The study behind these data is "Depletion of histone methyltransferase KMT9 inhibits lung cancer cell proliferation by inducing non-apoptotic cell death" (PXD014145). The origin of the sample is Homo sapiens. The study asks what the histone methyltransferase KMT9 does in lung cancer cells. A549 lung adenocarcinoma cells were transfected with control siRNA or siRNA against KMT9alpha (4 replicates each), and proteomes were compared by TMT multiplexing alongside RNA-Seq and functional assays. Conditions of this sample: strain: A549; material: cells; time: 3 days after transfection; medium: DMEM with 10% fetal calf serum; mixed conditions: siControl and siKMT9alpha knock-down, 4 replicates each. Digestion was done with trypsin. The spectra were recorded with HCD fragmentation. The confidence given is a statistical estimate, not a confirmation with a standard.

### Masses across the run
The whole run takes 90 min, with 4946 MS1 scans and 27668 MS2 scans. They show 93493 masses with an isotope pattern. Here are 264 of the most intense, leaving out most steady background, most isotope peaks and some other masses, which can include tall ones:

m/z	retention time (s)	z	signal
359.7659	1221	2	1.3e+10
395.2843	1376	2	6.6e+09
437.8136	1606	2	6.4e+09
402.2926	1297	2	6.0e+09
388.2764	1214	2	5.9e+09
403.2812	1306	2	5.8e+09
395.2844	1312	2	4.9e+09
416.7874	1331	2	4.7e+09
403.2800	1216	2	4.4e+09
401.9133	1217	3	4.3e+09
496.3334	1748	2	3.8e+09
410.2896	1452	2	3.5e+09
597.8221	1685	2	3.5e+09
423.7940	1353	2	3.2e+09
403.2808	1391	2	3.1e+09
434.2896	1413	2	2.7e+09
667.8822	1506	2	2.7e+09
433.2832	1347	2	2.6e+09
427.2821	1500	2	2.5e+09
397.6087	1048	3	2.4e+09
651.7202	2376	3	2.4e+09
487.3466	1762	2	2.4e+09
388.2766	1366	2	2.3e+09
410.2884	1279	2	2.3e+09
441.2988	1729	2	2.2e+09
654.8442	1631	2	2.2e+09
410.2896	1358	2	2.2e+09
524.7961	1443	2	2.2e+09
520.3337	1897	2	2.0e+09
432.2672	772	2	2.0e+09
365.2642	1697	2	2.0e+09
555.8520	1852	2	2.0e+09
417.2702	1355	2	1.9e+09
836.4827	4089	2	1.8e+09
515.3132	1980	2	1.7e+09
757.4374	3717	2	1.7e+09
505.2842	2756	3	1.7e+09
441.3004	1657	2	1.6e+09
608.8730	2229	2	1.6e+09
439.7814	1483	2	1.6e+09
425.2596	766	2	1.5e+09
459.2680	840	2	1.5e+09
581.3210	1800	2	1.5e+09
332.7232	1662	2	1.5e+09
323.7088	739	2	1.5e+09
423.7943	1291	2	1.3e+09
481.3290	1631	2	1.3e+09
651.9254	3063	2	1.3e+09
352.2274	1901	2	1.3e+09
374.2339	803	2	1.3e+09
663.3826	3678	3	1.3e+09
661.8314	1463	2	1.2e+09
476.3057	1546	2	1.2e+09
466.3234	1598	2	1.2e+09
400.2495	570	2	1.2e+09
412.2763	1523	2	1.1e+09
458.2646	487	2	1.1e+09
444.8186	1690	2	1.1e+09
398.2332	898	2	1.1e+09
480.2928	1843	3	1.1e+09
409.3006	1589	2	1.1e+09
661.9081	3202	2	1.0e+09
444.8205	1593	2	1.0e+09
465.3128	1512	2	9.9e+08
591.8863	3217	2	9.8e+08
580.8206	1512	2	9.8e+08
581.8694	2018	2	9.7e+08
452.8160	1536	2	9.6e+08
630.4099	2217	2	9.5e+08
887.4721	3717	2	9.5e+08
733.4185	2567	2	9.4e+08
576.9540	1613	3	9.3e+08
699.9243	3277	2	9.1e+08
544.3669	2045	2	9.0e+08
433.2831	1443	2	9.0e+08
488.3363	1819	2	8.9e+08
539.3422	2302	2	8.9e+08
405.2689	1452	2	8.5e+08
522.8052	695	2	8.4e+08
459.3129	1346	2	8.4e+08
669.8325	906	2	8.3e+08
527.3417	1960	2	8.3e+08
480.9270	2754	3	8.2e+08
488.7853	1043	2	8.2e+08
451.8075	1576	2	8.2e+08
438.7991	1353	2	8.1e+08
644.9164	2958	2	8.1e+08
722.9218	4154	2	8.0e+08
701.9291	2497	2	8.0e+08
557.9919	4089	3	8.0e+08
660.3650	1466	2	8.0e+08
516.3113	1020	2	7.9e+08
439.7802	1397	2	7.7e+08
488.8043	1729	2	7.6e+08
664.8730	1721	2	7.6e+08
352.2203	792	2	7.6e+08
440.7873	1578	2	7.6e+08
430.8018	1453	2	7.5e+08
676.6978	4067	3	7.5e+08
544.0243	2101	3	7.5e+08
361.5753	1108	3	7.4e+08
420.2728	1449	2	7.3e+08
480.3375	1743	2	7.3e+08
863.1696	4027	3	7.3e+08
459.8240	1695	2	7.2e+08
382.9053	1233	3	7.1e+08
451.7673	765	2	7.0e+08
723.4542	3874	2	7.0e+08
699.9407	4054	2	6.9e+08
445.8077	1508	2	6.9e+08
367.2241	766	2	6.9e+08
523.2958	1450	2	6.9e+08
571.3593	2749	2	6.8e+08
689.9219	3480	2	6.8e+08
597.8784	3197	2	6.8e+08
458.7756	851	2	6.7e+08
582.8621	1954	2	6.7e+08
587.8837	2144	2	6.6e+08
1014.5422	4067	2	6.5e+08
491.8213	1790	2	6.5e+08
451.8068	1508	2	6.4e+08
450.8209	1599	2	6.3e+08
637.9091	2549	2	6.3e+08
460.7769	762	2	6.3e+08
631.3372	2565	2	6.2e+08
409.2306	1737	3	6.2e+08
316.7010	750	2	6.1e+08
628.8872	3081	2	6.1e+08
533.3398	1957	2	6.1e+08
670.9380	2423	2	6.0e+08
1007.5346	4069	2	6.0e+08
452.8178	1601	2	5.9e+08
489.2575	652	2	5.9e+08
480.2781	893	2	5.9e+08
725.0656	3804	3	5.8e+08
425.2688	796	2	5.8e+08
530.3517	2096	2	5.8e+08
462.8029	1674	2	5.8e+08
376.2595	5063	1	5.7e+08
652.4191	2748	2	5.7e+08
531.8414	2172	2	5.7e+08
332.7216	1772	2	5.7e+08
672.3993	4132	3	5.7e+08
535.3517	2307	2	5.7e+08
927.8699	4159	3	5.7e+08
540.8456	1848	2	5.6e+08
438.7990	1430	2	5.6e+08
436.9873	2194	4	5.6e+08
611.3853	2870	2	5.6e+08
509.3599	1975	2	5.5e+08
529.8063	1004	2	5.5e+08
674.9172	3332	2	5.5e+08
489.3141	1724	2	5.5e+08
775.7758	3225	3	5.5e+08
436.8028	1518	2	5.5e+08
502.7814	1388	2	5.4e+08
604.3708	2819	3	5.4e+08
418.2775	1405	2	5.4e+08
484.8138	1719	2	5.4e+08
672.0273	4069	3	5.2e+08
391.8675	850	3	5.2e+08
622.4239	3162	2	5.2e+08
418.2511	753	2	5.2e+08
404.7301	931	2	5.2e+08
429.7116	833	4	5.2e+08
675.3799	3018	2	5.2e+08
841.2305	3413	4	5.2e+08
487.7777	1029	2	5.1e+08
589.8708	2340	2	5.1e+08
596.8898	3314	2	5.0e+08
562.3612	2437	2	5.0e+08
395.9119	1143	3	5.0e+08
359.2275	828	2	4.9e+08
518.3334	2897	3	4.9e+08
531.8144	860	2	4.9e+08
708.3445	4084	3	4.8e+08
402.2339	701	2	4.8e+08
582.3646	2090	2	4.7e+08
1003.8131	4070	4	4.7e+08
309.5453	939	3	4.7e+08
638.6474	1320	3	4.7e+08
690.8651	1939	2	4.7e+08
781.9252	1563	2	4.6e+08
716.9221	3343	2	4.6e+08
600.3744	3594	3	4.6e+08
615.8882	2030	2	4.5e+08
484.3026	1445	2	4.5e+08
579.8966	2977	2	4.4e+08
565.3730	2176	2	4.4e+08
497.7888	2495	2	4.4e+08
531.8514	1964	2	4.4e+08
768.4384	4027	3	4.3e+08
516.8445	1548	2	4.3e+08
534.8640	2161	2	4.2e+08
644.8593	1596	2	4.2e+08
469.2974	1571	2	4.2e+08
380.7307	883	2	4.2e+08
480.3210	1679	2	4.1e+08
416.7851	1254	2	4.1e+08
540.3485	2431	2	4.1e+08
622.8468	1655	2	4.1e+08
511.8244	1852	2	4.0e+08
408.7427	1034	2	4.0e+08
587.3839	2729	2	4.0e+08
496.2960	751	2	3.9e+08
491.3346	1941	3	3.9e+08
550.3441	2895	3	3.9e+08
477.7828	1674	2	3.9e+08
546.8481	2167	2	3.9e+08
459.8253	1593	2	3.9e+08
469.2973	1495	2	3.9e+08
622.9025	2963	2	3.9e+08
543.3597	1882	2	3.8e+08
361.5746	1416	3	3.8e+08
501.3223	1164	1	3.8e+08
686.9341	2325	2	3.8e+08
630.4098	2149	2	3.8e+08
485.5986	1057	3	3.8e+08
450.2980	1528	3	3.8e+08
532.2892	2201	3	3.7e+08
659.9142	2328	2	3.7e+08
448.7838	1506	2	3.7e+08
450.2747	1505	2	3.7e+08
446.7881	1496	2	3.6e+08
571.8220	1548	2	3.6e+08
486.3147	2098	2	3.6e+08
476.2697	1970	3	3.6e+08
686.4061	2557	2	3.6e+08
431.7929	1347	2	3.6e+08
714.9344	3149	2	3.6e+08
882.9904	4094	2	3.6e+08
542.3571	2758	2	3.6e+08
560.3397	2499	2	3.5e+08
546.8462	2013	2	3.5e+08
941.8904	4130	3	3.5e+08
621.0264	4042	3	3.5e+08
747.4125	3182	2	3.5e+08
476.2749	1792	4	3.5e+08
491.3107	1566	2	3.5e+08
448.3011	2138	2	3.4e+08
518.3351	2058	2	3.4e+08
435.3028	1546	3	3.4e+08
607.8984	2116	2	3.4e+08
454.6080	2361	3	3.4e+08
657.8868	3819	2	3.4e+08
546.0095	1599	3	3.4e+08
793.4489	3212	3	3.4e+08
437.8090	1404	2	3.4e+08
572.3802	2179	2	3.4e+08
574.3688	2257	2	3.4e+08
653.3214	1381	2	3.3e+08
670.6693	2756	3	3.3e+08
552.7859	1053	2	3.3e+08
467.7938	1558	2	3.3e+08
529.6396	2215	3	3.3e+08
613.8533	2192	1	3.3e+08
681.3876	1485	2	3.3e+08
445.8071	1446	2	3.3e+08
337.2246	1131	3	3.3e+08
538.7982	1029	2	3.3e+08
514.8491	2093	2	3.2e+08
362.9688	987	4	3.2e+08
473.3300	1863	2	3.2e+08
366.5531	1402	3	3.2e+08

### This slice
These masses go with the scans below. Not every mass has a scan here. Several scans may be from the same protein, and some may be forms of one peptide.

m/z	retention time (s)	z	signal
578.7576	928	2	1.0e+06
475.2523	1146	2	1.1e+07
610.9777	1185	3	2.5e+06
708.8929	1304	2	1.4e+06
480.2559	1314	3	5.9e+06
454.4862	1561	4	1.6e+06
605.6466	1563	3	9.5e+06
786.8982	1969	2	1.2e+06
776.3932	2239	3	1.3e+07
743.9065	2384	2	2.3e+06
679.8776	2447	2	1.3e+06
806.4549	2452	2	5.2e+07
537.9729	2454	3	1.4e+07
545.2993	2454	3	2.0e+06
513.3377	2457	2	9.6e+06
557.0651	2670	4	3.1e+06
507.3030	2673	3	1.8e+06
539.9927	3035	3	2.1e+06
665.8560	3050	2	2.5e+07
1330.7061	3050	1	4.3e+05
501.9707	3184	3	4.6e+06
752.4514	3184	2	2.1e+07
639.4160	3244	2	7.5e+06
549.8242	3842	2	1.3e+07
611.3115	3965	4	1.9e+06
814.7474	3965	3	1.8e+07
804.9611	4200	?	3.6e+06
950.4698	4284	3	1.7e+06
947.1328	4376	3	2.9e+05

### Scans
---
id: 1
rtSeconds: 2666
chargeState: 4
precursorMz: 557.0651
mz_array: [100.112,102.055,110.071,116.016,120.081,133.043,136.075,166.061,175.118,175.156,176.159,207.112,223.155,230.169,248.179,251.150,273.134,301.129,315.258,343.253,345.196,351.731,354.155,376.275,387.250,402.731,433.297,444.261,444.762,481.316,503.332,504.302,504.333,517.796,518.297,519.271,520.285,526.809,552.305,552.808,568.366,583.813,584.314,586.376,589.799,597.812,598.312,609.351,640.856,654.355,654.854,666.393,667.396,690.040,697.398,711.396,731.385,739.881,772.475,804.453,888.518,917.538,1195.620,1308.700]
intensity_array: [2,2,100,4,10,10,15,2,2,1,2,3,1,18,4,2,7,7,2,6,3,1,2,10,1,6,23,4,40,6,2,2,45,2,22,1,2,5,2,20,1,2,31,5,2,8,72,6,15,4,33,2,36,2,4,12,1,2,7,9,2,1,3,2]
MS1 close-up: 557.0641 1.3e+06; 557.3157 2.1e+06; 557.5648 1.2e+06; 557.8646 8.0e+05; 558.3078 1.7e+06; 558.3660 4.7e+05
Top candidate: [TMT6plex]-DK[TMT6plex]ADFC[Carbamidomethyl]IIHYAGK[TMT6plex], probability 99%
Protein: Myosin-9 (MYH9, P35579) (or a close relative)
Fragment assignments: 376.275 y1+, 433.297 y2+, 504.333 y3+, 667.396 y4+, 804.453 y5+, 402.731 y5++, 917.538 y6+, 345.196 b1+, 351.731 b2++, 387.250 b3++, 888.518 b4+, 444.762 b4++, 518.297 b5++, 1195.620 b6+, 598.312 b6++, 1308.700 b7+, 654.854 b7++, 711.396 b8++, 520.285 b9+++, 589.799 b6-NH3++, 552.808 precursor-NH3++++, 223.155 int(IH-CO), 251.150 int(IH), 273.134 int(HY-CO), 301.129 int(HY), 110.071 imm H, 120.081 imm F, 133.043 imm C(cam), 136.075 imm Y, 230.169 cleaved tag

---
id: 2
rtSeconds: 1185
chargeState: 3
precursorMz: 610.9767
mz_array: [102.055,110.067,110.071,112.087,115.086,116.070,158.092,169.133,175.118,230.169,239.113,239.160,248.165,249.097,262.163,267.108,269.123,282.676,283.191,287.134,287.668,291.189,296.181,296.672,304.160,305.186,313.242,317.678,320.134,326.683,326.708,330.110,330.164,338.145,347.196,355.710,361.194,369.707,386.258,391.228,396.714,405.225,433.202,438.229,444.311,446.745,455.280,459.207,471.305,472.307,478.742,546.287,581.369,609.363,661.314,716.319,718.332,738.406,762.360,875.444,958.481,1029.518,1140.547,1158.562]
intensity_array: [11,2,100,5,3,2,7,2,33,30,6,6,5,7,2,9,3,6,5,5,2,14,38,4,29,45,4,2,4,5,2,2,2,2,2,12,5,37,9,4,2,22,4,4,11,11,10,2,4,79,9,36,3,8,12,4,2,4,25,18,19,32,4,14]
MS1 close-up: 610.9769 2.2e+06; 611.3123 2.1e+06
Top candidate: NK[TMT6plex]HEAM[Oxidation]ITDLEER, probability 99%
Protein: Myosin-9 (MYH9, P35579)
Fragment assignments: 175.118 y1+, 304.160 y2+, 433.202 y3+, 546.287 y4+, 661.314 y5+, 762.360 y6+, 875.444 y7+, 438.229 y7++, 472.307 b2+, 609.363 b3+, 305.186 b3++, 738.406 b4+, 369.707 b4++, 405.225 b5++, 478.742 b6++, 158.092 y1-NH3+, 287.134 y2-NH3+, 958.481 y8-CH4SO+, 1029.518 y9-CH4SO+, 1158.562 y10-CH4SO+, 455.280 b2-NH3+, 296.181 b3-H2O++, 296.672 b3-NH3++, 361.194 b4-NH3++, 396.714 b5-NH3++, 444.311 a2+, 581.369 a3+, 239.113 int(HE-CO), 249.097 int(HE-H2O), 267.108 int(HE), 320.134 int(HEA-H2O), 330.164 int(ITD), 338.145 int(HEA), 459.207 int(TDLE), 102.055 imm E, 110.071 imm H, 112.087 imm R-NH3, 230.169 cleaved tag

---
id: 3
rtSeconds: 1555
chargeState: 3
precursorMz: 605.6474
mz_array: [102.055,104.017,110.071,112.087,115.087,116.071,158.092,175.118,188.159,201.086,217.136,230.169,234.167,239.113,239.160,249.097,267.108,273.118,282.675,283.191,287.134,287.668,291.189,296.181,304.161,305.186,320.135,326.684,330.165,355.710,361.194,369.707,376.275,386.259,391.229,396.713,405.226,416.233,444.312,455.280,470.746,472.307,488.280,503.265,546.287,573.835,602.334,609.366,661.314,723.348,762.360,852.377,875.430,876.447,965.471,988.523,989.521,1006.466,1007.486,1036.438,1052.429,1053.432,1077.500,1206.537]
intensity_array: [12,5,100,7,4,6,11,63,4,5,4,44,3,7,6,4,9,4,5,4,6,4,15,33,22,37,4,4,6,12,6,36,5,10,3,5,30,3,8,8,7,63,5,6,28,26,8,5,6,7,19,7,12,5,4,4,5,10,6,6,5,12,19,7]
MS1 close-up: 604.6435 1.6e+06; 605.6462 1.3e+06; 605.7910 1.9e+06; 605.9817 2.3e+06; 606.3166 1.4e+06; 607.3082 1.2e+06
Compared with scan 2, this peptide measures about 15.99 Da lighter. Recurring here: scan 2's b3++, b4++, b5++, y1+, y2+, y4+, y5+ and y6+. Shifted by that mass, divided by the ion's charge: that scan's b6++ to 470.746.
Top candidate: NK[TMT6plex]HEAMITDLEER, probability 99%
Protein: Myosin-9 (MYH9, P35579)
Fragment assignments: 175.118 y1+, 304.161 y2+, 546.287 y4+, 661.314 y5+, 762.360 y6+, 472.307 b2+, 609.366 b3+, 305.186 b3++, 369.707 b4++, 405.226 b5++, 470.746 b6++, 158.092 y1-NH3+, 287.134 y2-NH3+, 455.280 b2-NH3+, 296.181 b3-H2O++, 361.194 b4-NH3++, 396.713 b5-NH3++, 444.312 a2+, 201.086 int(EA), 239.113 int(HE-CO), 249.097 int(HE-H2O), 267.108 int(HE), 330.165 int(ITD), 102.055 imm E, 110.071 imm H, 112.087 imm R-NH3, 230.169 cleaved tag

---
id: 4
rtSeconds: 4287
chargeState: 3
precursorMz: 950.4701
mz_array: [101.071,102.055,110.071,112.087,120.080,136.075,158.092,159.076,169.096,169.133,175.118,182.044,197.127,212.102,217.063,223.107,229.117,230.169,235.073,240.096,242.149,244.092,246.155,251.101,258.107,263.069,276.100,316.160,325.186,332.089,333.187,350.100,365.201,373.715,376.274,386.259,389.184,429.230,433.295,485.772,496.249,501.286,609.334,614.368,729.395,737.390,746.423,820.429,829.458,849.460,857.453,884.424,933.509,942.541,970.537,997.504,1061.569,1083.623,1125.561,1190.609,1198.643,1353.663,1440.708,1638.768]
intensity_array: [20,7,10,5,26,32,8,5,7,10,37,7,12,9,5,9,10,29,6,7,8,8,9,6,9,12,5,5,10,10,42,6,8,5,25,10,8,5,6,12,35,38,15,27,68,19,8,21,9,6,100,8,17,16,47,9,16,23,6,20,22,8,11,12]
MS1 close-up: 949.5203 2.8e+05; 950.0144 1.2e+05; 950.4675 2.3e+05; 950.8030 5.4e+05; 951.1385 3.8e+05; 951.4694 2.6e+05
Top candidate: [TMT6plex]-GVDLDQLLDM[Oxidation]SYEQLM[Oxidation]QLYSAR, probability 99%
Protein: Small ribosomal subunit protein uS19 (RPS15, P62841)
Fragment assignments: 175.118 y1+, 246.155 y2+, 333.187 y3+, 496.249 y4+, 609.334 y5+, 737.390 y6+, 884.424 y7+, 997.504 y8+, 1125.561 y9+, 386.259 b2+, 501.286 b3+, 614.368 b4+, 729.395 b5+, 857.453 b6+, 970.537 b7+, 1083.623 b8+, 1198.643 b9+, 158.092 y1-NH3+, 316.160 y3-NH3+, 820.429 y7-CH4SO+, 933.509 y8-CH4SO+, 1061.569 y9-CH4SO+, 1190.609 y10-CH4SO+, 1440.708 y12-CH4SO+, 829.458 a6+, 942.541 a7+, 159.076 int(SA), 217.063 int(M[Oxidation]S-H2O), 223.107 int(SY-CO), 229.117 int(DL), 235.073 int(M[Oxidation]S), 240.096 int(EQ-H2O), 242.149 int(QL), 244.092 int(DQ), 251.101 int(SY), 258.107 int(EQ), 263.069 int(DM[Oxidation]), 276.100 int(M[Oxidation]Q), 332.089 int(DM[Oxidation]S-H2O), 350.100 int(DM[Oxidation]S), 389.184 int(QLM[Oxidation]), 101.071 imm Q, 102.055 imm E, 112.087 imm R-NH3, 136.075 imm Y, 230.169 cleaved tag

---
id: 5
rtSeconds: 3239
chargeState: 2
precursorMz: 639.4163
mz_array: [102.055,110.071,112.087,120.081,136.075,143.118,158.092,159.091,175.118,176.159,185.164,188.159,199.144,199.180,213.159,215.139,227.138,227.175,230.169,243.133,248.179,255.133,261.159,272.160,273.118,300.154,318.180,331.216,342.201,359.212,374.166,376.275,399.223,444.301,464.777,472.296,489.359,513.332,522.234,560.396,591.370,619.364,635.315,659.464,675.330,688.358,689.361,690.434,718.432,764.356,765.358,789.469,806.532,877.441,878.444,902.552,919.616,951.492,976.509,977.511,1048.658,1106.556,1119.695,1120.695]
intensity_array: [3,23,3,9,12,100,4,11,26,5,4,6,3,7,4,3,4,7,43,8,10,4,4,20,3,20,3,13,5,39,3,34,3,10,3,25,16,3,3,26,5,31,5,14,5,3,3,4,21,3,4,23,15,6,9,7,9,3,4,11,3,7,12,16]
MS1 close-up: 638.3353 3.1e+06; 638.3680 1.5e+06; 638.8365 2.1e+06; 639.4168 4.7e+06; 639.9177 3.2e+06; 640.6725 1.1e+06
Top candidate: [TMT6plex]-EIFVAIK[TMT6plex], probability 99%
Protein: Ephrin type-B receptor 2 (EPHB2, P29323)
Fragment assignments: 376.275 y1+, 489.359 y2+, 560.396 y3+, 659.464 y4+, 806.532 y5+, 919.616 y6+, 359.212 b1+, 472.296 b2+, 619.364 b3+, 718.432 b4+, 789.469 b5+, 902.552 b6+, 331.216 a1+, 444.301 a2+, 591.370 a3+, 690.434 a4+, 318.180 int(FVA), 102.055 imm E, 120.081 imm F, 230.169 cleaved tag

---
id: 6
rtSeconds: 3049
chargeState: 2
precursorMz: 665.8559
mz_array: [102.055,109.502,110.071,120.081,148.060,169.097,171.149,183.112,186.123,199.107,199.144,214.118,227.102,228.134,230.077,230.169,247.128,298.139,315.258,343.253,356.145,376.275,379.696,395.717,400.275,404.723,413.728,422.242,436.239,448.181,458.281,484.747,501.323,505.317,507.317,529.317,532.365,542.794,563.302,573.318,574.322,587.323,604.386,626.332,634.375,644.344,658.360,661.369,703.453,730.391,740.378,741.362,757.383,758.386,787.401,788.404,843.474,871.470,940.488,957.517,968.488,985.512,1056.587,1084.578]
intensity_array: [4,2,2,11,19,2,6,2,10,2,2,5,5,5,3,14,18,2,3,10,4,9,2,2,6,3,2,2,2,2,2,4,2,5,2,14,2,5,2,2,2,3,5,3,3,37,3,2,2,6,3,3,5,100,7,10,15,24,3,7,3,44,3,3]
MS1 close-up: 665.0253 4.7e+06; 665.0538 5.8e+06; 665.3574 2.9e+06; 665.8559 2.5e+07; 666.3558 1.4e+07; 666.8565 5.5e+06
Top candidate: [TMT6plex]-LGEDNINVVE, probability 99%
Protein: Serine protease 1 (PRSS1, P00760, Bos taurus), a common contaminant
Fragment assignments: 148.060 y1+, 247.128 y2+, 573.318 y5+, 343.253 b1+, 400.275 b2+, 529.317 b3+, 644.344 b4+, 758.386 b5+, 871.470 b6+, 985.512 b7+, 1084.578 b8+, 626.332 b4-H2O+, 740.378 b5-H2O+, 741.362 b5-NH3+, 968.488 b7-NH3+, 315.258 a1+, 501.323 a3+, 730.391 a5+, 843.474 a6+, 957.517 a7+, 1056.587 a8+, 171.149 int(VV-CO), 186.123 int(NV-CO), 199.144 int(VV), 214.118 int(NV), 228.134 int(NI), 230.077 int(DN), 102.055 imm E, 230.169 cleaved tag

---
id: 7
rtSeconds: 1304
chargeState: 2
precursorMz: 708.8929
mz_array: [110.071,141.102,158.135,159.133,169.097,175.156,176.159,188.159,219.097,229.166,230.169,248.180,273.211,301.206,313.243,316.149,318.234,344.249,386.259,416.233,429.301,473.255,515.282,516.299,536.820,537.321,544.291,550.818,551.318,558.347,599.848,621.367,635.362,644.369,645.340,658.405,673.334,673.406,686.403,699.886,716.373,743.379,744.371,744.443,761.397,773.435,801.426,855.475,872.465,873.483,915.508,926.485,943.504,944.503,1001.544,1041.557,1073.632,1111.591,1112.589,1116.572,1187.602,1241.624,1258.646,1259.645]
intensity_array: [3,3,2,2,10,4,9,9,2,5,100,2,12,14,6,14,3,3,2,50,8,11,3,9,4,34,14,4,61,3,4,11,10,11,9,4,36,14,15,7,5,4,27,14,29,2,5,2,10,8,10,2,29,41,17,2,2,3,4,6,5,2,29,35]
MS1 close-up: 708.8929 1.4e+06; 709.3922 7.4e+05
Top candidate: [TMT6plex]-ADGAEAK[TMT6plex]PAE, probability 99%
Protein: Myosin-9 (MYH9, P35579)
Fragment assignments: 219.097 y2+, 316.149 y3+, 673.406 y4+, 744.443 y5+, 873.483 y6+, 1001.544 y8+, 1116.572 y9+, 301.206 b1+, 416.233 b2+, 473.255 b3+, 544.291 b4+, 673.334 b5+, 744.371 b6+, 551.318 b7++, 599.848 b8++, 635.362 b9++, 855.475 y6-H2O+, 273.211 a1+, 516.299 a4+, 645.340 a5+, 716.373 a6+, 699.886 precursor-H2O++, 558.347 int(EAK[TMT6plex]), 230.169 cleaved tag

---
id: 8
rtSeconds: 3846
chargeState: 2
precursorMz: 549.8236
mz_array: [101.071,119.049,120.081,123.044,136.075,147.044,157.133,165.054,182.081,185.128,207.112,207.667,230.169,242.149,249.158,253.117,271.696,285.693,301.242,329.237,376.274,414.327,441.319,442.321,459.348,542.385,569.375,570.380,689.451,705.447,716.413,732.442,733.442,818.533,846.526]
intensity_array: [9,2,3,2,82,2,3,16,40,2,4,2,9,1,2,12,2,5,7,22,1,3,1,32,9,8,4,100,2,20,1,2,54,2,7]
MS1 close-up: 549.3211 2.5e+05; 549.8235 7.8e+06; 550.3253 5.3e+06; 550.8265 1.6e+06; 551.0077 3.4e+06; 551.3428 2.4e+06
Top candidate: [TMT6plex]-VIQYLAY, probability 99%
Protein: Myosin-9 (MYH9, P35579)
Fragment assignments: 182.081 y1+, 253.117 y2+, 329.237 b1+, 442.321 b2+, 570.380 b3+, 733.442 b4+, 846.526 b5+, 716.413 b4-NH3+, 301.242 a1+, 414.327 a2+, 542.385 a3+, 705.447 a4+, 818.533 a5+, 157.133 int(LA-CO), 185.128 int(LA), 242.149 int(IQ), 101.071 imm Q, 136.075 imm Y, 230.169 cleaved tag

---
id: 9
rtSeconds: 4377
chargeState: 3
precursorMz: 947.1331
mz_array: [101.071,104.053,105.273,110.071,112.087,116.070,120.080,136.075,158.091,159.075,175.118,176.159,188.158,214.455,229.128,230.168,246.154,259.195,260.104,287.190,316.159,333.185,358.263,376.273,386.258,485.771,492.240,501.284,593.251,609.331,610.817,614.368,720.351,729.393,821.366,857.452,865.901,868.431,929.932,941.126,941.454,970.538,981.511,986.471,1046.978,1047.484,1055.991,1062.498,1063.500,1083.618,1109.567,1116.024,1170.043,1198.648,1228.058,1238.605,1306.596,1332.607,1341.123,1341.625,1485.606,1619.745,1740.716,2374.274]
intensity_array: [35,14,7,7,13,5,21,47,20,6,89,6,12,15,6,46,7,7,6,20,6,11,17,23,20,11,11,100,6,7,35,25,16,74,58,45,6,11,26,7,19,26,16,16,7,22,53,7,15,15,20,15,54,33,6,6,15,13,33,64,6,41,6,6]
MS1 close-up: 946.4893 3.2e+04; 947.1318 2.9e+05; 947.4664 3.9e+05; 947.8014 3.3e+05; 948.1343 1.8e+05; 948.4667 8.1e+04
Relative to scan 4, this peptide measures about 10.01 Da lighter. Shared peaks include scan 4's b5+, b6+, b7+, b8+, y1+, y2+, y3+ and y5+.
Top candidate: [TMT6plex]-GVDLDQLLDMSYEQLMQLYSAR with a sodium ion in place of a proton (+21.982 Da); the site is not settled, probability 90%
Protein: Small ribosomal subunit protein uS19 (RPS15, P62841)
Fragment assignments: 175.118 y1+, 246.154 y2+, 333.185 y3+, 609.331 y5+, 868.431 y7+, 981.511 y8+, 1109.567 y9+, 1238.605 y10+, 1619.745 y13+, 1055.991 y17++, 1170.043 y19++, 287.190 b1+, 386.258 b2+, 501.284 b3+, 614.368 b4+, 729.393 b5+, 857.452 b6+, 970.538 b7+, 1083.618 b8+, 158.091 y1-NH3+, 229.128 y2-NH3+, 316.159 y3-NH3+, 1046.978 y17-H2O++, 1047.484 y17-NH3++, 259.195 a1+, 358.263 a2+, 941.126 precursor-H2O+++, 941.454 precursor-NH3+++, 159.075 int(SA), 260.104 int(MQ), 492.240 int(QLLD[Cation:Na]), 101.071 imm Q, 104.053 imm M, 112.087 imm R-NH3, 136.075 imm Y, 230.168 cleaved tag

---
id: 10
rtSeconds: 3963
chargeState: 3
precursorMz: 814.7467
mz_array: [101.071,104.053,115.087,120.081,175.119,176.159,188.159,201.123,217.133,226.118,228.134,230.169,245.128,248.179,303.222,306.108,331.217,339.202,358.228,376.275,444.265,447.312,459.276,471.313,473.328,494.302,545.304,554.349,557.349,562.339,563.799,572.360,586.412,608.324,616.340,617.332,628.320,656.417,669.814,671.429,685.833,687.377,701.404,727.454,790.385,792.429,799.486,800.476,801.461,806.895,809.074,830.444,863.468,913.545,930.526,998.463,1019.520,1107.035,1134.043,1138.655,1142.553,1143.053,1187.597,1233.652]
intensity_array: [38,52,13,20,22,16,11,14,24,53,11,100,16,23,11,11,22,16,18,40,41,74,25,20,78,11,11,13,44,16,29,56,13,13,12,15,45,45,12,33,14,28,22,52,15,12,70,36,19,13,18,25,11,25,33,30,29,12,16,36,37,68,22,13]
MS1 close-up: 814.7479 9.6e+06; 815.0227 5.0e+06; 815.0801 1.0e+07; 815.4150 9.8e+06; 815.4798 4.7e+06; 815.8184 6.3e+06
Top candidate: [TMT6plex]-TQLEELEDELQATEDAK[TMT6plex], carrying a sodium ion in place of a proton (+21.982 Da) at an undetermined site, probability 90%
Protein: Myosin-9 (MYH9, P35579) (or a close relative)
Fragment assignments: 376.275 y1+, 447.312 y2+, 562.339 y3+, 792.429 y5+, 863.468 y6+, 1233.652 y9+, 617.332 y9++, 685.833 y10++, 806.895 y12++, 331.217 b1+, 459.276 b2+, 572.360 b3+, 701.404 b4+, 830.444 b5+, 608.324 y9-H2O++, 554.349 b3-H2O+, 303.222 a1+, 809.074 precursor-NH3+++, 101.071 imm Q, 230.169 cleaved tag

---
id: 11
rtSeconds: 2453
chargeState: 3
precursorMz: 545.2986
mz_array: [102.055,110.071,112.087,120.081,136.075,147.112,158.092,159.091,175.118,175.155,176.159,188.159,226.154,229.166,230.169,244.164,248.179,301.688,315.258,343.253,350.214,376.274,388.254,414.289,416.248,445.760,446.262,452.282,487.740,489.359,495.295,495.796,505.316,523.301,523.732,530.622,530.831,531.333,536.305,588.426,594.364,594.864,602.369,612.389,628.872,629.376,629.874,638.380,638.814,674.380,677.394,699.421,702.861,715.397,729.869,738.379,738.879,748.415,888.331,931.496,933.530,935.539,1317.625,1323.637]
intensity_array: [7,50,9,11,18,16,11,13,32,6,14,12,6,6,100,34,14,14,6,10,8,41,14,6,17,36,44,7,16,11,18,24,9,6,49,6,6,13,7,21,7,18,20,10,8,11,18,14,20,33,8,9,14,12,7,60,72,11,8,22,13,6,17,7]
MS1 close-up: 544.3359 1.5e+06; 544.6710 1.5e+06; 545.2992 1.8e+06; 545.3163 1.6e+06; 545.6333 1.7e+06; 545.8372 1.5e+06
Top candidate: [TMT6plex]-SSGTSYPDVLK[TMT6plex] + a sodium ion in place of a proton (+21.982 Da) (site open), probability 30%
Protein: Serine protease 1 (PRSS1, P00760, Bos taurus), a common contaminant, if the peptide is right
Fragment assignments: 376.274 y1+, 489.359 y2+, 588.426 y3+, 136.075 imm Y, 230.169 cleaved tag

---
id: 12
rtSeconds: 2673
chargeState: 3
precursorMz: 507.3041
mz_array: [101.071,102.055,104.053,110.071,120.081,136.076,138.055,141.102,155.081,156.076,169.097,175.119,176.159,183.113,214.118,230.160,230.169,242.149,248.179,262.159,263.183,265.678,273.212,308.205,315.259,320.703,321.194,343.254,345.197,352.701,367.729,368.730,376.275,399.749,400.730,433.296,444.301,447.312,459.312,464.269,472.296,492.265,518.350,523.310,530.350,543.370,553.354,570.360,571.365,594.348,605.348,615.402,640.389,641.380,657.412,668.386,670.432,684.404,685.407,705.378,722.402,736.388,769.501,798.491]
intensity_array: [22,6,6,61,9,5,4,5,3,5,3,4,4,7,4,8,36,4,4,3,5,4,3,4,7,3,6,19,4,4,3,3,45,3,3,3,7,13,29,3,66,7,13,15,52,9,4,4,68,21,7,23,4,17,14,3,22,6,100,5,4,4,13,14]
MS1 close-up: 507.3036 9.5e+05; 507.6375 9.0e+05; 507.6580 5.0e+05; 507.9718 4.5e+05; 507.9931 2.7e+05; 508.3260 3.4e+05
Top candidate: [TMT6plex]-LEVNLQAM[Oxidation]K[TMT6plex], probability 99%
Protein: Myosin-9 (MYH9, P35579)
Fragment assignments: 376.275 y1+, 523.310 y2+, 262.159 y2++, 594.348 y3+, 722.402 y4+, 343.254 b1+, 472.296 b2+, 571.365 b3+, 685.407 b4+, 798.491 b5+, 459.312 y2-CH4SO+, 230.160 y2-CH4SO++, 530.350 y3-CH4SO+, 705.378 y4-NH3+, 553.354 b3-H2O+, 668.386 b4-NH3+, 315.259 a1+, 444.301 a2+, 543.370 a3+, 657.412 a4+, 214.118 int(VN), 242.149 int(LQ), 101.071 imm Q, 102.055 imm E, 104.053 imm M, 230.169 cleaved tag

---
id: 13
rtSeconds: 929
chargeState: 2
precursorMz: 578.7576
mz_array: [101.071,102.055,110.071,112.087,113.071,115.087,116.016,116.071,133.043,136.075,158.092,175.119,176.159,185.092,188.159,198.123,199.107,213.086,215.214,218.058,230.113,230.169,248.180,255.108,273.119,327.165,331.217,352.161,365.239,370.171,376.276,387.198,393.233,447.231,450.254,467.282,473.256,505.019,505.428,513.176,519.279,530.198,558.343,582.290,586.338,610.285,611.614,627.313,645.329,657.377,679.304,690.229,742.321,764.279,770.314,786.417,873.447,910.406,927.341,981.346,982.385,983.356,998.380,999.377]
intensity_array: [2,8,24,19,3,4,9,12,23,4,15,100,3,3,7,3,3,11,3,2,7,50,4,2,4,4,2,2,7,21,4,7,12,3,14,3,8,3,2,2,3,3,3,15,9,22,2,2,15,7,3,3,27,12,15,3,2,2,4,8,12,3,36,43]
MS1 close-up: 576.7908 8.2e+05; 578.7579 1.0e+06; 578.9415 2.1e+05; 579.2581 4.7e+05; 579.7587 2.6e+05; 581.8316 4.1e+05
Top candidate: [TMT6plex]-YGC[Carbamidomethyl]C[Carbamidomethyl]PDR, probability 95%
Protein: Papilin (PAPLN, O95428)
Fragment assignments: 175.119 y1+, 387.198 y3+, 764.279 y6+, 393.233 b1+, 450.254 b2+, 610.285 b3+, 770.314 b4+, 158.092 y1-NH3+, 273.119 y2-NH3+, 370.171 y3-NH3+, 530.198 y4-NH3+, 690.229 y5-NH3+, 365.239 a1+, 582.290 a3+, 742.321 a4+, 112.087 imm R-NH3, 133.043 imm C(cam), 136.075 imm Y, 230.169 cleaved tag

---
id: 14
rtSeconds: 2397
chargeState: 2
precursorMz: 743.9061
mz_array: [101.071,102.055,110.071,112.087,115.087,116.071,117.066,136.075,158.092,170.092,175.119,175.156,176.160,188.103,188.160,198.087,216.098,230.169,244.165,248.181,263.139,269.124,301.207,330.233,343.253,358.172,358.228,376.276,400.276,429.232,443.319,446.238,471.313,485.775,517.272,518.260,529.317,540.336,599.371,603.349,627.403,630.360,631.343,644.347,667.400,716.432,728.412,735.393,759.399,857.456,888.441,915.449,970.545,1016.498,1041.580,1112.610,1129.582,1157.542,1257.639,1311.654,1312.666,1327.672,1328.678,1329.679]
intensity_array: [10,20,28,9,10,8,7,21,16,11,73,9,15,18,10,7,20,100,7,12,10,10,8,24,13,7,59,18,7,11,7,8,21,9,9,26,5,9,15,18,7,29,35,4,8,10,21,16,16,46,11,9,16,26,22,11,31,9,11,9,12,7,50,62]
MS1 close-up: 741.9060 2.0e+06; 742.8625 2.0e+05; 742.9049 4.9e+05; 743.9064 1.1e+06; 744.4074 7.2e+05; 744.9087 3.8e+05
Top candidate: [TMT6plex]-QLQEELAAAER, probability 99%
Protein: Myosin-9 (MYH9, P35579)
Fragment assignments: 175.119 y1+, 446.238 y4+, 517.272 y5+, 630.360 y6+, 759.399 y7+, 888.441 y8+, 1016.498 y9+, 1129.582 y10+, 358.228 b1+, 471.313 b2+, 599.371 b3+, 728.412 b4+, 857.456 b5+, 970.545 b6+, 1041.580 b7+, 1112.610 b8+, 158.092 y1-NH3+, 358.172 y3-NH3+, 330.233 a1+, 443.319 a2+, 735.393 precursor-NH3++, 101.071 imm Q, 102.055 imm E, 112.087 imm R-NH3, 230.169 cleaved tag

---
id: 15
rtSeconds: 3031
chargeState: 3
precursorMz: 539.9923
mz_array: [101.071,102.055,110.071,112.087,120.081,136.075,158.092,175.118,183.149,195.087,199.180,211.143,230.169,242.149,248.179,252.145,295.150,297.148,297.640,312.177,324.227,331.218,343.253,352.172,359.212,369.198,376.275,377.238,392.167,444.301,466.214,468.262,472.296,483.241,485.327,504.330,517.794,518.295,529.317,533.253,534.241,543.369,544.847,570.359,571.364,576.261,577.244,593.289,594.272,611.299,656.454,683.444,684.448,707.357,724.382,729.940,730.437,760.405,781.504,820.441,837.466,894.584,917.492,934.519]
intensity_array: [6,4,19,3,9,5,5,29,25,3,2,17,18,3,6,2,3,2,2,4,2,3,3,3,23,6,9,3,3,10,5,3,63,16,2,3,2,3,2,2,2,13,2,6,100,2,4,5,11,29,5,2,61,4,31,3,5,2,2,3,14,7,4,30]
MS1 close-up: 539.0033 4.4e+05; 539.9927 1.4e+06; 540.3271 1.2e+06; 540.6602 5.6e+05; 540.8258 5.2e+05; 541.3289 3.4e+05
Top candidate: [TMT6plex]-ELVIPLIQNGHR, probability 99%
Protein: G-patch domain and KOW motifs-containing protein (GPKOW, Q92917)
Fragment assignments: 175.118 y1+, 312.177 y2+, 369.198 y3+, 483.241 y4+, 611.299 y5+, 724.382 y6+, 837.466 y7+, 934.519 y8+, 359.212 b1+, 472.296 b2+, 571.364 b3+, 684.448 b4+, 781.504 b5+, 894.584 b6+, 158.092 y1-NH3+, 295.150 y2-NH3+, 352.172 y3-NH3+, 466.214 y4-NH3+, 594.272 y5-NH3+, 297.640 y5-NH3++, 707.357 y6-NH3+, 820.441 y7-NH3+, 917.492 y8-NH3+, 331.218 a1+, 444.301 a2+, 543.369 a3+, 656.454 a4+, 183.149 int(IP-CO), 195.087 int(GH), 211.143 int(IP), 242.149 int(IQ), 324.227 int(IPL), 101.071 imm Q, 102.055 imm E, 110.071 imm H, 112.087 imm R-NH3, 230.169 cleaved tag

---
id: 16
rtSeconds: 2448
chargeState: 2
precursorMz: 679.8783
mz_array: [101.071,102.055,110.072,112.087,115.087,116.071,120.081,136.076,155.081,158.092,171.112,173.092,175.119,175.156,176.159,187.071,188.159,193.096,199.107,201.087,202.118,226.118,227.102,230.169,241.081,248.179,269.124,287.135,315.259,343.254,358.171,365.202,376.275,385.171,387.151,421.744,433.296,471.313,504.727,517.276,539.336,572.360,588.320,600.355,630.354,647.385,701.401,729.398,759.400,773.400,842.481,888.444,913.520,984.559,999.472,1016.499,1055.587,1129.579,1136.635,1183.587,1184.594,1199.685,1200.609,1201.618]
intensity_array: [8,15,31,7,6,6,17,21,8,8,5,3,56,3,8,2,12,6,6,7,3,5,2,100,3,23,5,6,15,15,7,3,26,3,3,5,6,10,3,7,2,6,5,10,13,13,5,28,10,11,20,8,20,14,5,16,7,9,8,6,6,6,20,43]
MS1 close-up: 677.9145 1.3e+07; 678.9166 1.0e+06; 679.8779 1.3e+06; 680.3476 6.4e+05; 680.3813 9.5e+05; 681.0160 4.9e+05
Against scan 14, the neutral mass is about 128.06 Da lighter. Recurring here: that scan's y1+, y5+, y6+, y7+, y8+ and y9+. Shifted by that mass: scan 14's b2+ to 343.254 (b1+ here), b3+ to 471.313 (b2+ here), b4+ to 600.355 (b3+ here), b5+ to 729.398 (b4+ here), b6+ to 842.481 (b5+ here).
Top candidate: [TMT6plex]-LQEELAAAER, probability 99%
Protein: Myosin-9 (MYH9, P35579)
Fragment assignments: 175.119 y1+, 517.276 y5+, 630.354 y6+, 759.400 y7+, 888.444 y8+, 1016.499 y9+, 343.254 b1+, 471.313 b2+, 600.355 b3+, 729.398 b4+, 842.481 b5+, 913.520 b6+, 984.559 b7+, 1055.587 b8+, 158.092 y1-NH3+, 287.135 y2-NH3+, 358.171 y3-NH3+, 999.472 y9-NH3+, 315.259 a1+, 572.360 a3+, 701.401 a4+, 387.151 int(QEE), 101.071 imm Q, 102.055 imm E, 112.087 imm R-NH3, 230.169 cleaved tag

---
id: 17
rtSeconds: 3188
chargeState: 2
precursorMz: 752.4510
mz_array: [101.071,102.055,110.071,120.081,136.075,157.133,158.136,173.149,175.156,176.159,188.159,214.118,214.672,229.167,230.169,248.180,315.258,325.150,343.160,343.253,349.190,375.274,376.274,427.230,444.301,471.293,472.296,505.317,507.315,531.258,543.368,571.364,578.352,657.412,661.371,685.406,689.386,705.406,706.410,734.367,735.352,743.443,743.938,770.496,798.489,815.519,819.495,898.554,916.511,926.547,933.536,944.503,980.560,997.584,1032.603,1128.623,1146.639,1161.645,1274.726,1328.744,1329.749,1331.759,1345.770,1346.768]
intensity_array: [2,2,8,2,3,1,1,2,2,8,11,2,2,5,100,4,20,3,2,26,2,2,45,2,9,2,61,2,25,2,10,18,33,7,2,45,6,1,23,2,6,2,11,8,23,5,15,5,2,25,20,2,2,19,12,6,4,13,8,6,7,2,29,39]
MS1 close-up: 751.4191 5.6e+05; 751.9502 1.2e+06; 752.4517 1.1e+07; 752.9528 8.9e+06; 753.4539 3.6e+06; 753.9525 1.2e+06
Compared with scan 12, this peptide measures about 16.00 Da lighter. Shared peaks include scan 12's b1+, b2+, b3+, b4+, b5+ and y1+. Moved by the same mass: scan 12's y2+ to 507.315, y3+ to 578.352, y4+ to 706.410.
Top candidate: [TMT6plex]-LEVNLQAMK[TMT6plex], probability 99%
Protein: Myosin-9 (MYH9, P35579)
Fragment assignments: 376.274 y1+, 507.315 y2+, 578.352 y3+, 706.410 y4+, 819.495 y5+, 933.536 y6+, 1032.603 y7+, 1161.645 y8+, 343.253 b1+, 472.296 b2+, 571.364 b3+, 685.406 b4+, 798.489 b5+, 926.547 b6+, 997.584 b7+, 1128.623 b8+, 689.386 y4-NH3+, 916.511 y6-NH3+, 980.560 b7-NH3+, 315.258 a1+, 444.301 a2+, 543.368 a3+, 657.412 a4+, 770.496 a5+, 898.554 a6+, 743.443 precursor-H2O++, 743.938 precursor-NH3++, 214.118 int(VN), 325.150 int(EVN-H2O), 343.160 int(EVN), 427.230 int(NLQA), 101.071 imm Q, 102.055 imm E, 230.169 cleaved tag

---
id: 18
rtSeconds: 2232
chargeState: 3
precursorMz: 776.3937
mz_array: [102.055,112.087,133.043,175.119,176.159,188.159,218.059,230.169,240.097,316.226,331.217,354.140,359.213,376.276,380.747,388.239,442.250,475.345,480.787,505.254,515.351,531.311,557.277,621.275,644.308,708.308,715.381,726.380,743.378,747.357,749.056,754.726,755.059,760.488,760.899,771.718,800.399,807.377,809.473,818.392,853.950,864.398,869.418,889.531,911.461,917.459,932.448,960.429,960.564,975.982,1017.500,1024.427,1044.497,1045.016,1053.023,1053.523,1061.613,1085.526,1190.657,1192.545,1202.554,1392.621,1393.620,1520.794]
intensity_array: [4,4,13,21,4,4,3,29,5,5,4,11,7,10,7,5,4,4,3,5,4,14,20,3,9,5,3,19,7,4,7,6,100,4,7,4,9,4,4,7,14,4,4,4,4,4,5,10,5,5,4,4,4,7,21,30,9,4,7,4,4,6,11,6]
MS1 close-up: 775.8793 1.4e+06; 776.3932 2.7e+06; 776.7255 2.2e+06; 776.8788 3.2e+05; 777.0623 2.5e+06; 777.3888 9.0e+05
Top candidate: [TMT6plex]-M[Oxidation]EDSVGC[Carbamidomethyl]LETAEEVK[TMT6plex]R, probability 99%
Protein: Myosin-9 (MYH9, P35579)
Fragment assignments: 175.119 y1+, 316.226 y3++, 760.488 y4+, 380.747 y4++, 889.531 y5+, 960.564 y6+, 480.787 y6++, 1061.613 y7+, 531.311 y7++, 1190.657 y8+, 1520.794 y11+, 760.899 y11++, 853.950 y13++, 911.461 y14++, 975.982 y15++, 621.275 b3+, 708.308 b4+, 807.377 b5+, 864.398 b6+, 1024.427 b7+, 515.351 y2-NH3+, 442.250 b2-CH4SO+, 557.277 b3-CH4SO+, 644.308 b4-CH4SO+, 743.378 b5-CH4SO+, 800.399 b6-CH4SO+, 960.429 b7-CH4SO+, 1202.554 b9-CH4SO+, 755.059 precursor-CH4SO+++, 102.055 imm E, 112.087 imm R-NH3, 133.043 imm C(cam), 230.169 cleaved tag

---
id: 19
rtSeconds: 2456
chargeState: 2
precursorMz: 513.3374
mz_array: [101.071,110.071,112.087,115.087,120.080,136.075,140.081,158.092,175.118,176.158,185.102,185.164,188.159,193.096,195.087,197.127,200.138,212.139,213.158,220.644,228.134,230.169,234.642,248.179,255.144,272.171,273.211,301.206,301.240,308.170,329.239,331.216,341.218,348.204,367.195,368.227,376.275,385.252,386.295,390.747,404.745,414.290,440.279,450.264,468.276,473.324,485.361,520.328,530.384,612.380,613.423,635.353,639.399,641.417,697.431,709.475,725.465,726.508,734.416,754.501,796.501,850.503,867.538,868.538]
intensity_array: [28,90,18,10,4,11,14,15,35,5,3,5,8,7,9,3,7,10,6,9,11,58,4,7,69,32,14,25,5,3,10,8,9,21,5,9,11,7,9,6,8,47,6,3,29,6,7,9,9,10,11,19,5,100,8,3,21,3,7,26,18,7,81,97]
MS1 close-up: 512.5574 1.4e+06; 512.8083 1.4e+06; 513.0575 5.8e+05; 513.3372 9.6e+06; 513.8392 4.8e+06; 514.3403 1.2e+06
Top candidate: [TMT6plex]-ALVQLPR, probability 90%
Protein: G-patch domain and KOW motifs-containing protein (GPKOW, Q92917) (or a close relative)
Fragment assignments: 175.118 y1+, 272.171 y2+, 385.252 y3+, 612.380 y5+, 725.465 y6+, 301.206 b1+, 414.290 b2+, 641.417 b4+, 754.501 b5+, 158.092 y1-NH3+, 255.144 y2-NH3+, 368.227 y3-NH3+, 273.211 a1+, 386.295 a2+, 485.361 a3+, 613.423 a4+, 726.508 a5+, 341.218 int(LVQ), 101.071 imm Q, 112.087 imm R-NH3, 230.169 cleaved tag

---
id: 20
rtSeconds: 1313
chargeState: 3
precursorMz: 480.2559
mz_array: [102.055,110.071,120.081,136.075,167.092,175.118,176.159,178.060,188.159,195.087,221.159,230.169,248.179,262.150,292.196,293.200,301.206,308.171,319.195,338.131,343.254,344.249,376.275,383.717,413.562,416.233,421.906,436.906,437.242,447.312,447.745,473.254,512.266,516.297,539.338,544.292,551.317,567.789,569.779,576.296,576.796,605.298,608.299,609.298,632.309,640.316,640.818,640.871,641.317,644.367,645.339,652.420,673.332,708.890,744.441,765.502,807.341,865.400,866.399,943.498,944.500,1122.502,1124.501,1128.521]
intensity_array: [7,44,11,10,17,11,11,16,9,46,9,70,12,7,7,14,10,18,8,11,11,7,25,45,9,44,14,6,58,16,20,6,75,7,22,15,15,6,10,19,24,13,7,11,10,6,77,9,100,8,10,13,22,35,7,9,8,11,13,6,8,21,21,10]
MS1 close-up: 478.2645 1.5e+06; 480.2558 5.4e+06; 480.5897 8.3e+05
Relative to scan 7, this peptide measures about 21.97 Da heavier. The peaks in common include that scan's b1+, b2+, b3+, b4+, b5+ and b7++. Moved by the same mass: scan 7's y3+ to 338.131.
Top candidate: [TMT6plex]-ADGAEAK[TMT6plex]PAE, carrying a sodium ion in place of a proton (+21.982 Da) at an undetermined site, probability 90%
Protein: Myosin-9 (MYH9, P35579)
Fragment assignments: 338.131 y3+, 383.717 y5++, 512.266 y8++, 569.779 y9++, 301.206 b1+, 416.233 b2+, 473.254 b3+, 544.292 b4+, 673.332 b5+, 551.317 b7++, 516.297 a4+, 645.339 a5+, 102.055 imm E, 230.169 cleaved tag

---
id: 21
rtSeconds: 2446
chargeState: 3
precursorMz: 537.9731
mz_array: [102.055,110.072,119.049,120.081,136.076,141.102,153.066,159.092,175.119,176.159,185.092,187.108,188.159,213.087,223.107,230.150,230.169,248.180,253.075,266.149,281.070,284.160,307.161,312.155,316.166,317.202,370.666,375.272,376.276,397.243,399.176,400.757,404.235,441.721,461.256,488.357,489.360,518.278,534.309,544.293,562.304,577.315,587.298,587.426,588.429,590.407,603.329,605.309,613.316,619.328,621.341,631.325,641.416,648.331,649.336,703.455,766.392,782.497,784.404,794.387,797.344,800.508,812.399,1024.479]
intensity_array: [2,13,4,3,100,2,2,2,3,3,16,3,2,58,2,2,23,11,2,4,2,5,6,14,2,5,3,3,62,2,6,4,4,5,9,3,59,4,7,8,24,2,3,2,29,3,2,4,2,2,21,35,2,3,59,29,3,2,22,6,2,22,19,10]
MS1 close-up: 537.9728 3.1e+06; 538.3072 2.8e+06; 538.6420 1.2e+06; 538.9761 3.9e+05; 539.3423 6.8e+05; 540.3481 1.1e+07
Top candidate: [TMT6plex]-SSGTSYPDVLK[TMT6plex], probability 99%
Protein: Serine protease 1 (PRSS1, P00760, Bos taurus), a common contaminant
Fragment assignments: 376.276 y1+, 489.360 y2+, 588.429 y3+, 703.455 y4+, 800.508 y5+, 400.757 y5++, 317.202 b1+, 404.235 b2+, 461.256 b3+, 562.304 b4+, 649.336 b5+, 812.399 b6+, 1024.479 b8+, 782.497 y5-H2O+, 544.293 b4-H2O+, 631.325 b5-H2O+, 794.387 b6-H2O+, 534.309 a4+, 621.341 a5+, 784.404 a6+, 185.092 int(PD-CO), 213.087 int(PD), 312.155 int(PDV), 136.076 imm Y, 230.169 cleaved tag

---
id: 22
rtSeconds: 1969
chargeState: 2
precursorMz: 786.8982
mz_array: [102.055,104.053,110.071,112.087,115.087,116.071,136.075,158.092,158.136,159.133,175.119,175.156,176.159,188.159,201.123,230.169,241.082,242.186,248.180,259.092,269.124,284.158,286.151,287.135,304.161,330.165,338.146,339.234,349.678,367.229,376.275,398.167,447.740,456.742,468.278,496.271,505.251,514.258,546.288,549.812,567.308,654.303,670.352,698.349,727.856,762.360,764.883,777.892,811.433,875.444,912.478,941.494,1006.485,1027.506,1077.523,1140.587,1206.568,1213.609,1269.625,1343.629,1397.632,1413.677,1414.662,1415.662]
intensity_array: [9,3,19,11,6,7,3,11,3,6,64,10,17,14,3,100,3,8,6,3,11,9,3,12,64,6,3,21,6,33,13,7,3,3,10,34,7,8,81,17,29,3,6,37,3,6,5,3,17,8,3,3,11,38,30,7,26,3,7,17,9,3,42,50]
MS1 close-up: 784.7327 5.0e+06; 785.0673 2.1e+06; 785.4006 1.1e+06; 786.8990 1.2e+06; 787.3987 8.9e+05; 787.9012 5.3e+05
Relative to scan 3, this peptide measures about 242.14 Da lighter. Shared peaks include that scan's y1+, y2+, y4+ and y6+. Moved by the same mass: that scan's b3+ to 367.229 (b1+ here).
Top candidate: [TMT6plex]-HEAMITDLEER, probability 99%
Protein: Myosin-9 (MYH9, P35579)
Fragment assignments: 175.119 y1+, 304.161 y2+, 546.288 y4+, 762.360 y6+, 875.444 y7+, 1006.485 y8+, 1077.523 y9+, 1206.568 y10+, 367.229 b1+, 496.271 b2+, 567.308 b3+, 698.349 b4+, 811.433 b5+, 912.478 b6+, 456.742 b6++, 1027.506 b7+, 514.258 b7++, 1140.587 b8+, 1269.625 b9+, 158.092 y1-NH3+, 286.151 y2-H2O+, 287.135 y2-NH3+, 447.740 b6-H2O++, 505.251 b7-H2O++, 339.234 a1+, 468.278 a2+, 670.352 a4+, 777.892 precursor-H2O++, 241.082 int(EE-H2O), 259.092 int(EE), 330.165 int(ITD), 102.055 imm E, 104.053 imm M, 110.071 imm H, 112.087 imm R-NH3, 230.169 cleaved tag

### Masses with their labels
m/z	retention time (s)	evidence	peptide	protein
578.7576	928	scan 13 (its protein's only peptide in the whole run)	[TMT6plex]-YGC[Carbamidomethyl]C[Carbamidomethyl]PDR	PAPLN (rests on one peptide)
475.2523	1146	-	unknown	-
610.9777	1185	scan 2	NK[TMT6plex]HEAM[Oxidation]ITDLEER	MYH9
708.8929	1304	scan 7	[TMT6plex]-ADGAEAK[TMT6plex]PAE	MYH9
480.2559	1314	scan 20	[TMT6plex]-ADGAEAK[TMT6plex]PAE, carrying a sodium ion in place of a proton (+21.982 Da) at an undetermined site	MYH9
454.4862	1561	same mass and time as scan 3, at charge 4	NK[TMT6plex]HEAMITDLEER	MYH9
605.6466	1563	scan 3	NK[TMT6plex]HEAMITDLEER	MYH9
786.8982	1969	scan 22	[TMT6plex]-HEAMITDLEER	MYH9
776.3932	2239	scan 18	[TMT6plex]-M[Oxidation]EDSVGC[Carbamidomethyl]LETAEEVK[TMT6plex]R	MYH9
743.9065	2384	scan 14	[TMT6plex]-QLQEELAAAER	MYH9
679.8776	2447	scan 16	[TMT6plex]-LQEELAAAER	MYH9
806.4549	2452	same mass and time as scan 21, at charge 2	[TMT6plex]-SSGTSYPDVLK[TMT6plex]	PRSS1 of Bos taurus, a contaminant
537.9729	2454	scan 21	[TMT6plex]-SSGTSYPDVLK[TMT6plex]	PRSS1 of Bos taurus, a contaminant
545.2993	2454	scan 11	[TMT6plex]-SSGTSYPDVLK[TMT6plex], carrying a sodium ion in place of a proton (+21.982 Da) at an undetermined site (only a guess)	PRSS1 of Bos taurus, a contaminant, if the peptide is right
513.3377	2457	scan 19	[TMT6plex]-ALVQLPR	GPKOW (or a close relative)
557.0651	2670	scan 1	[TMT6plex]-DK[TMT6plex]ADFC[Carbamidomethyl]IIHYAGK[TMT6plex]	MYH9 (or a close relative)
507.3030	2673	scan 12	[TMT6plex]-LEVNLQAM[Oxidation]K[TMT6plex]	MYH9
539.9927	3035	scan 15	[TMT6plex]-ELVIPLIQNGHR	GPKOW
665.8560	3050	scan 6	[TMT6plex]-LGEDNINVVE	PRSS1 of Bos taurus, a contaminant
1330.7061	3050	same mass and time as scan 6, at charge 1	[TMT6plex]-LGEDNINVVE	PRSS1 of Bos taurus, a contaminant
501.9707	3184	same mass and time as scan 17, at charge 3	[TMT6plex]-LEVNLQAMK[TMT6plex]	MYH9
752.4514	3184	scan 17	[TMT6plex]-LEVNLQAMK[TMT6plex]	MYH9
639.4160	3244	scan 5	[TMT6plex]-EIFVAIK[TMT6plex]	EPHB2
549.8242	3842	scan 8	[TMT6plex]-VIQYLAY	MYH9
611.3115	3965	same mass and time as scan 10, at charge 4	[TMT6plex]-TQLEELEDELQATEDAK[TMT6plex] with a sodium ion in place of a proton (+21.982 Da) (unlocalised)	MYH9 (or a close relative)
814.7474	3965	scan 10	[TMT6plex]-TQLEELEDELQATEDAK[TMT6plex], carrying a sodium ion in place of a proton (+21.982 Da) at an undetermined site	MYH9 (or a close relative)
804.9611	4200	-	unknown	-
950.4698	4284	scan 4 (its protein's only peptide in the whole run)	[TMT6plex]-GVDLDQLLDM[Oxidation]SYEQLM[Oxidation]QLYSAR	RPS15 (rests on one peptide)
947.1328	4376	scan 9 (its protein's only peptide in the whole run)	[TMT6plex]-GVDLDQLLDMSYEQLMQLYSAR + a sodium ion in place of a proton (+21.982 Da) (site open)	RPS15 (rests on one peptide)

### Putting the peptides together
- Scans 1, 2, 3, 7, 8, 10, 12, 14, 16, 17, 18, 20 and 22: 10 peptides of Myosin-9 (MYH9, P35579). These scans cover residues 187-193, 564-576, 1023-1035, 1373-1388, 1539-1555, 1558-1566, 1684-1694 and 1951-1960 of its 1960 residues. 2 of the peptides could also come from a close relative.
- Scans 6 and 21: 2 peptides of Serine protease 1 (PRSS1, P00760, Bos taurus), a common contaminant. These scans cover residues 73-82 and 149-159 of its 246 residues. Scan 11 may belong here too.
- Scans 15 and 19: 2 peptides of G-patch domain and KOW motifs-containing protein (GPKOW, Q92917). These scans cover residues 68-79 and 446-452 of its 476 residues. 1 of the peptides could also come from a close relative.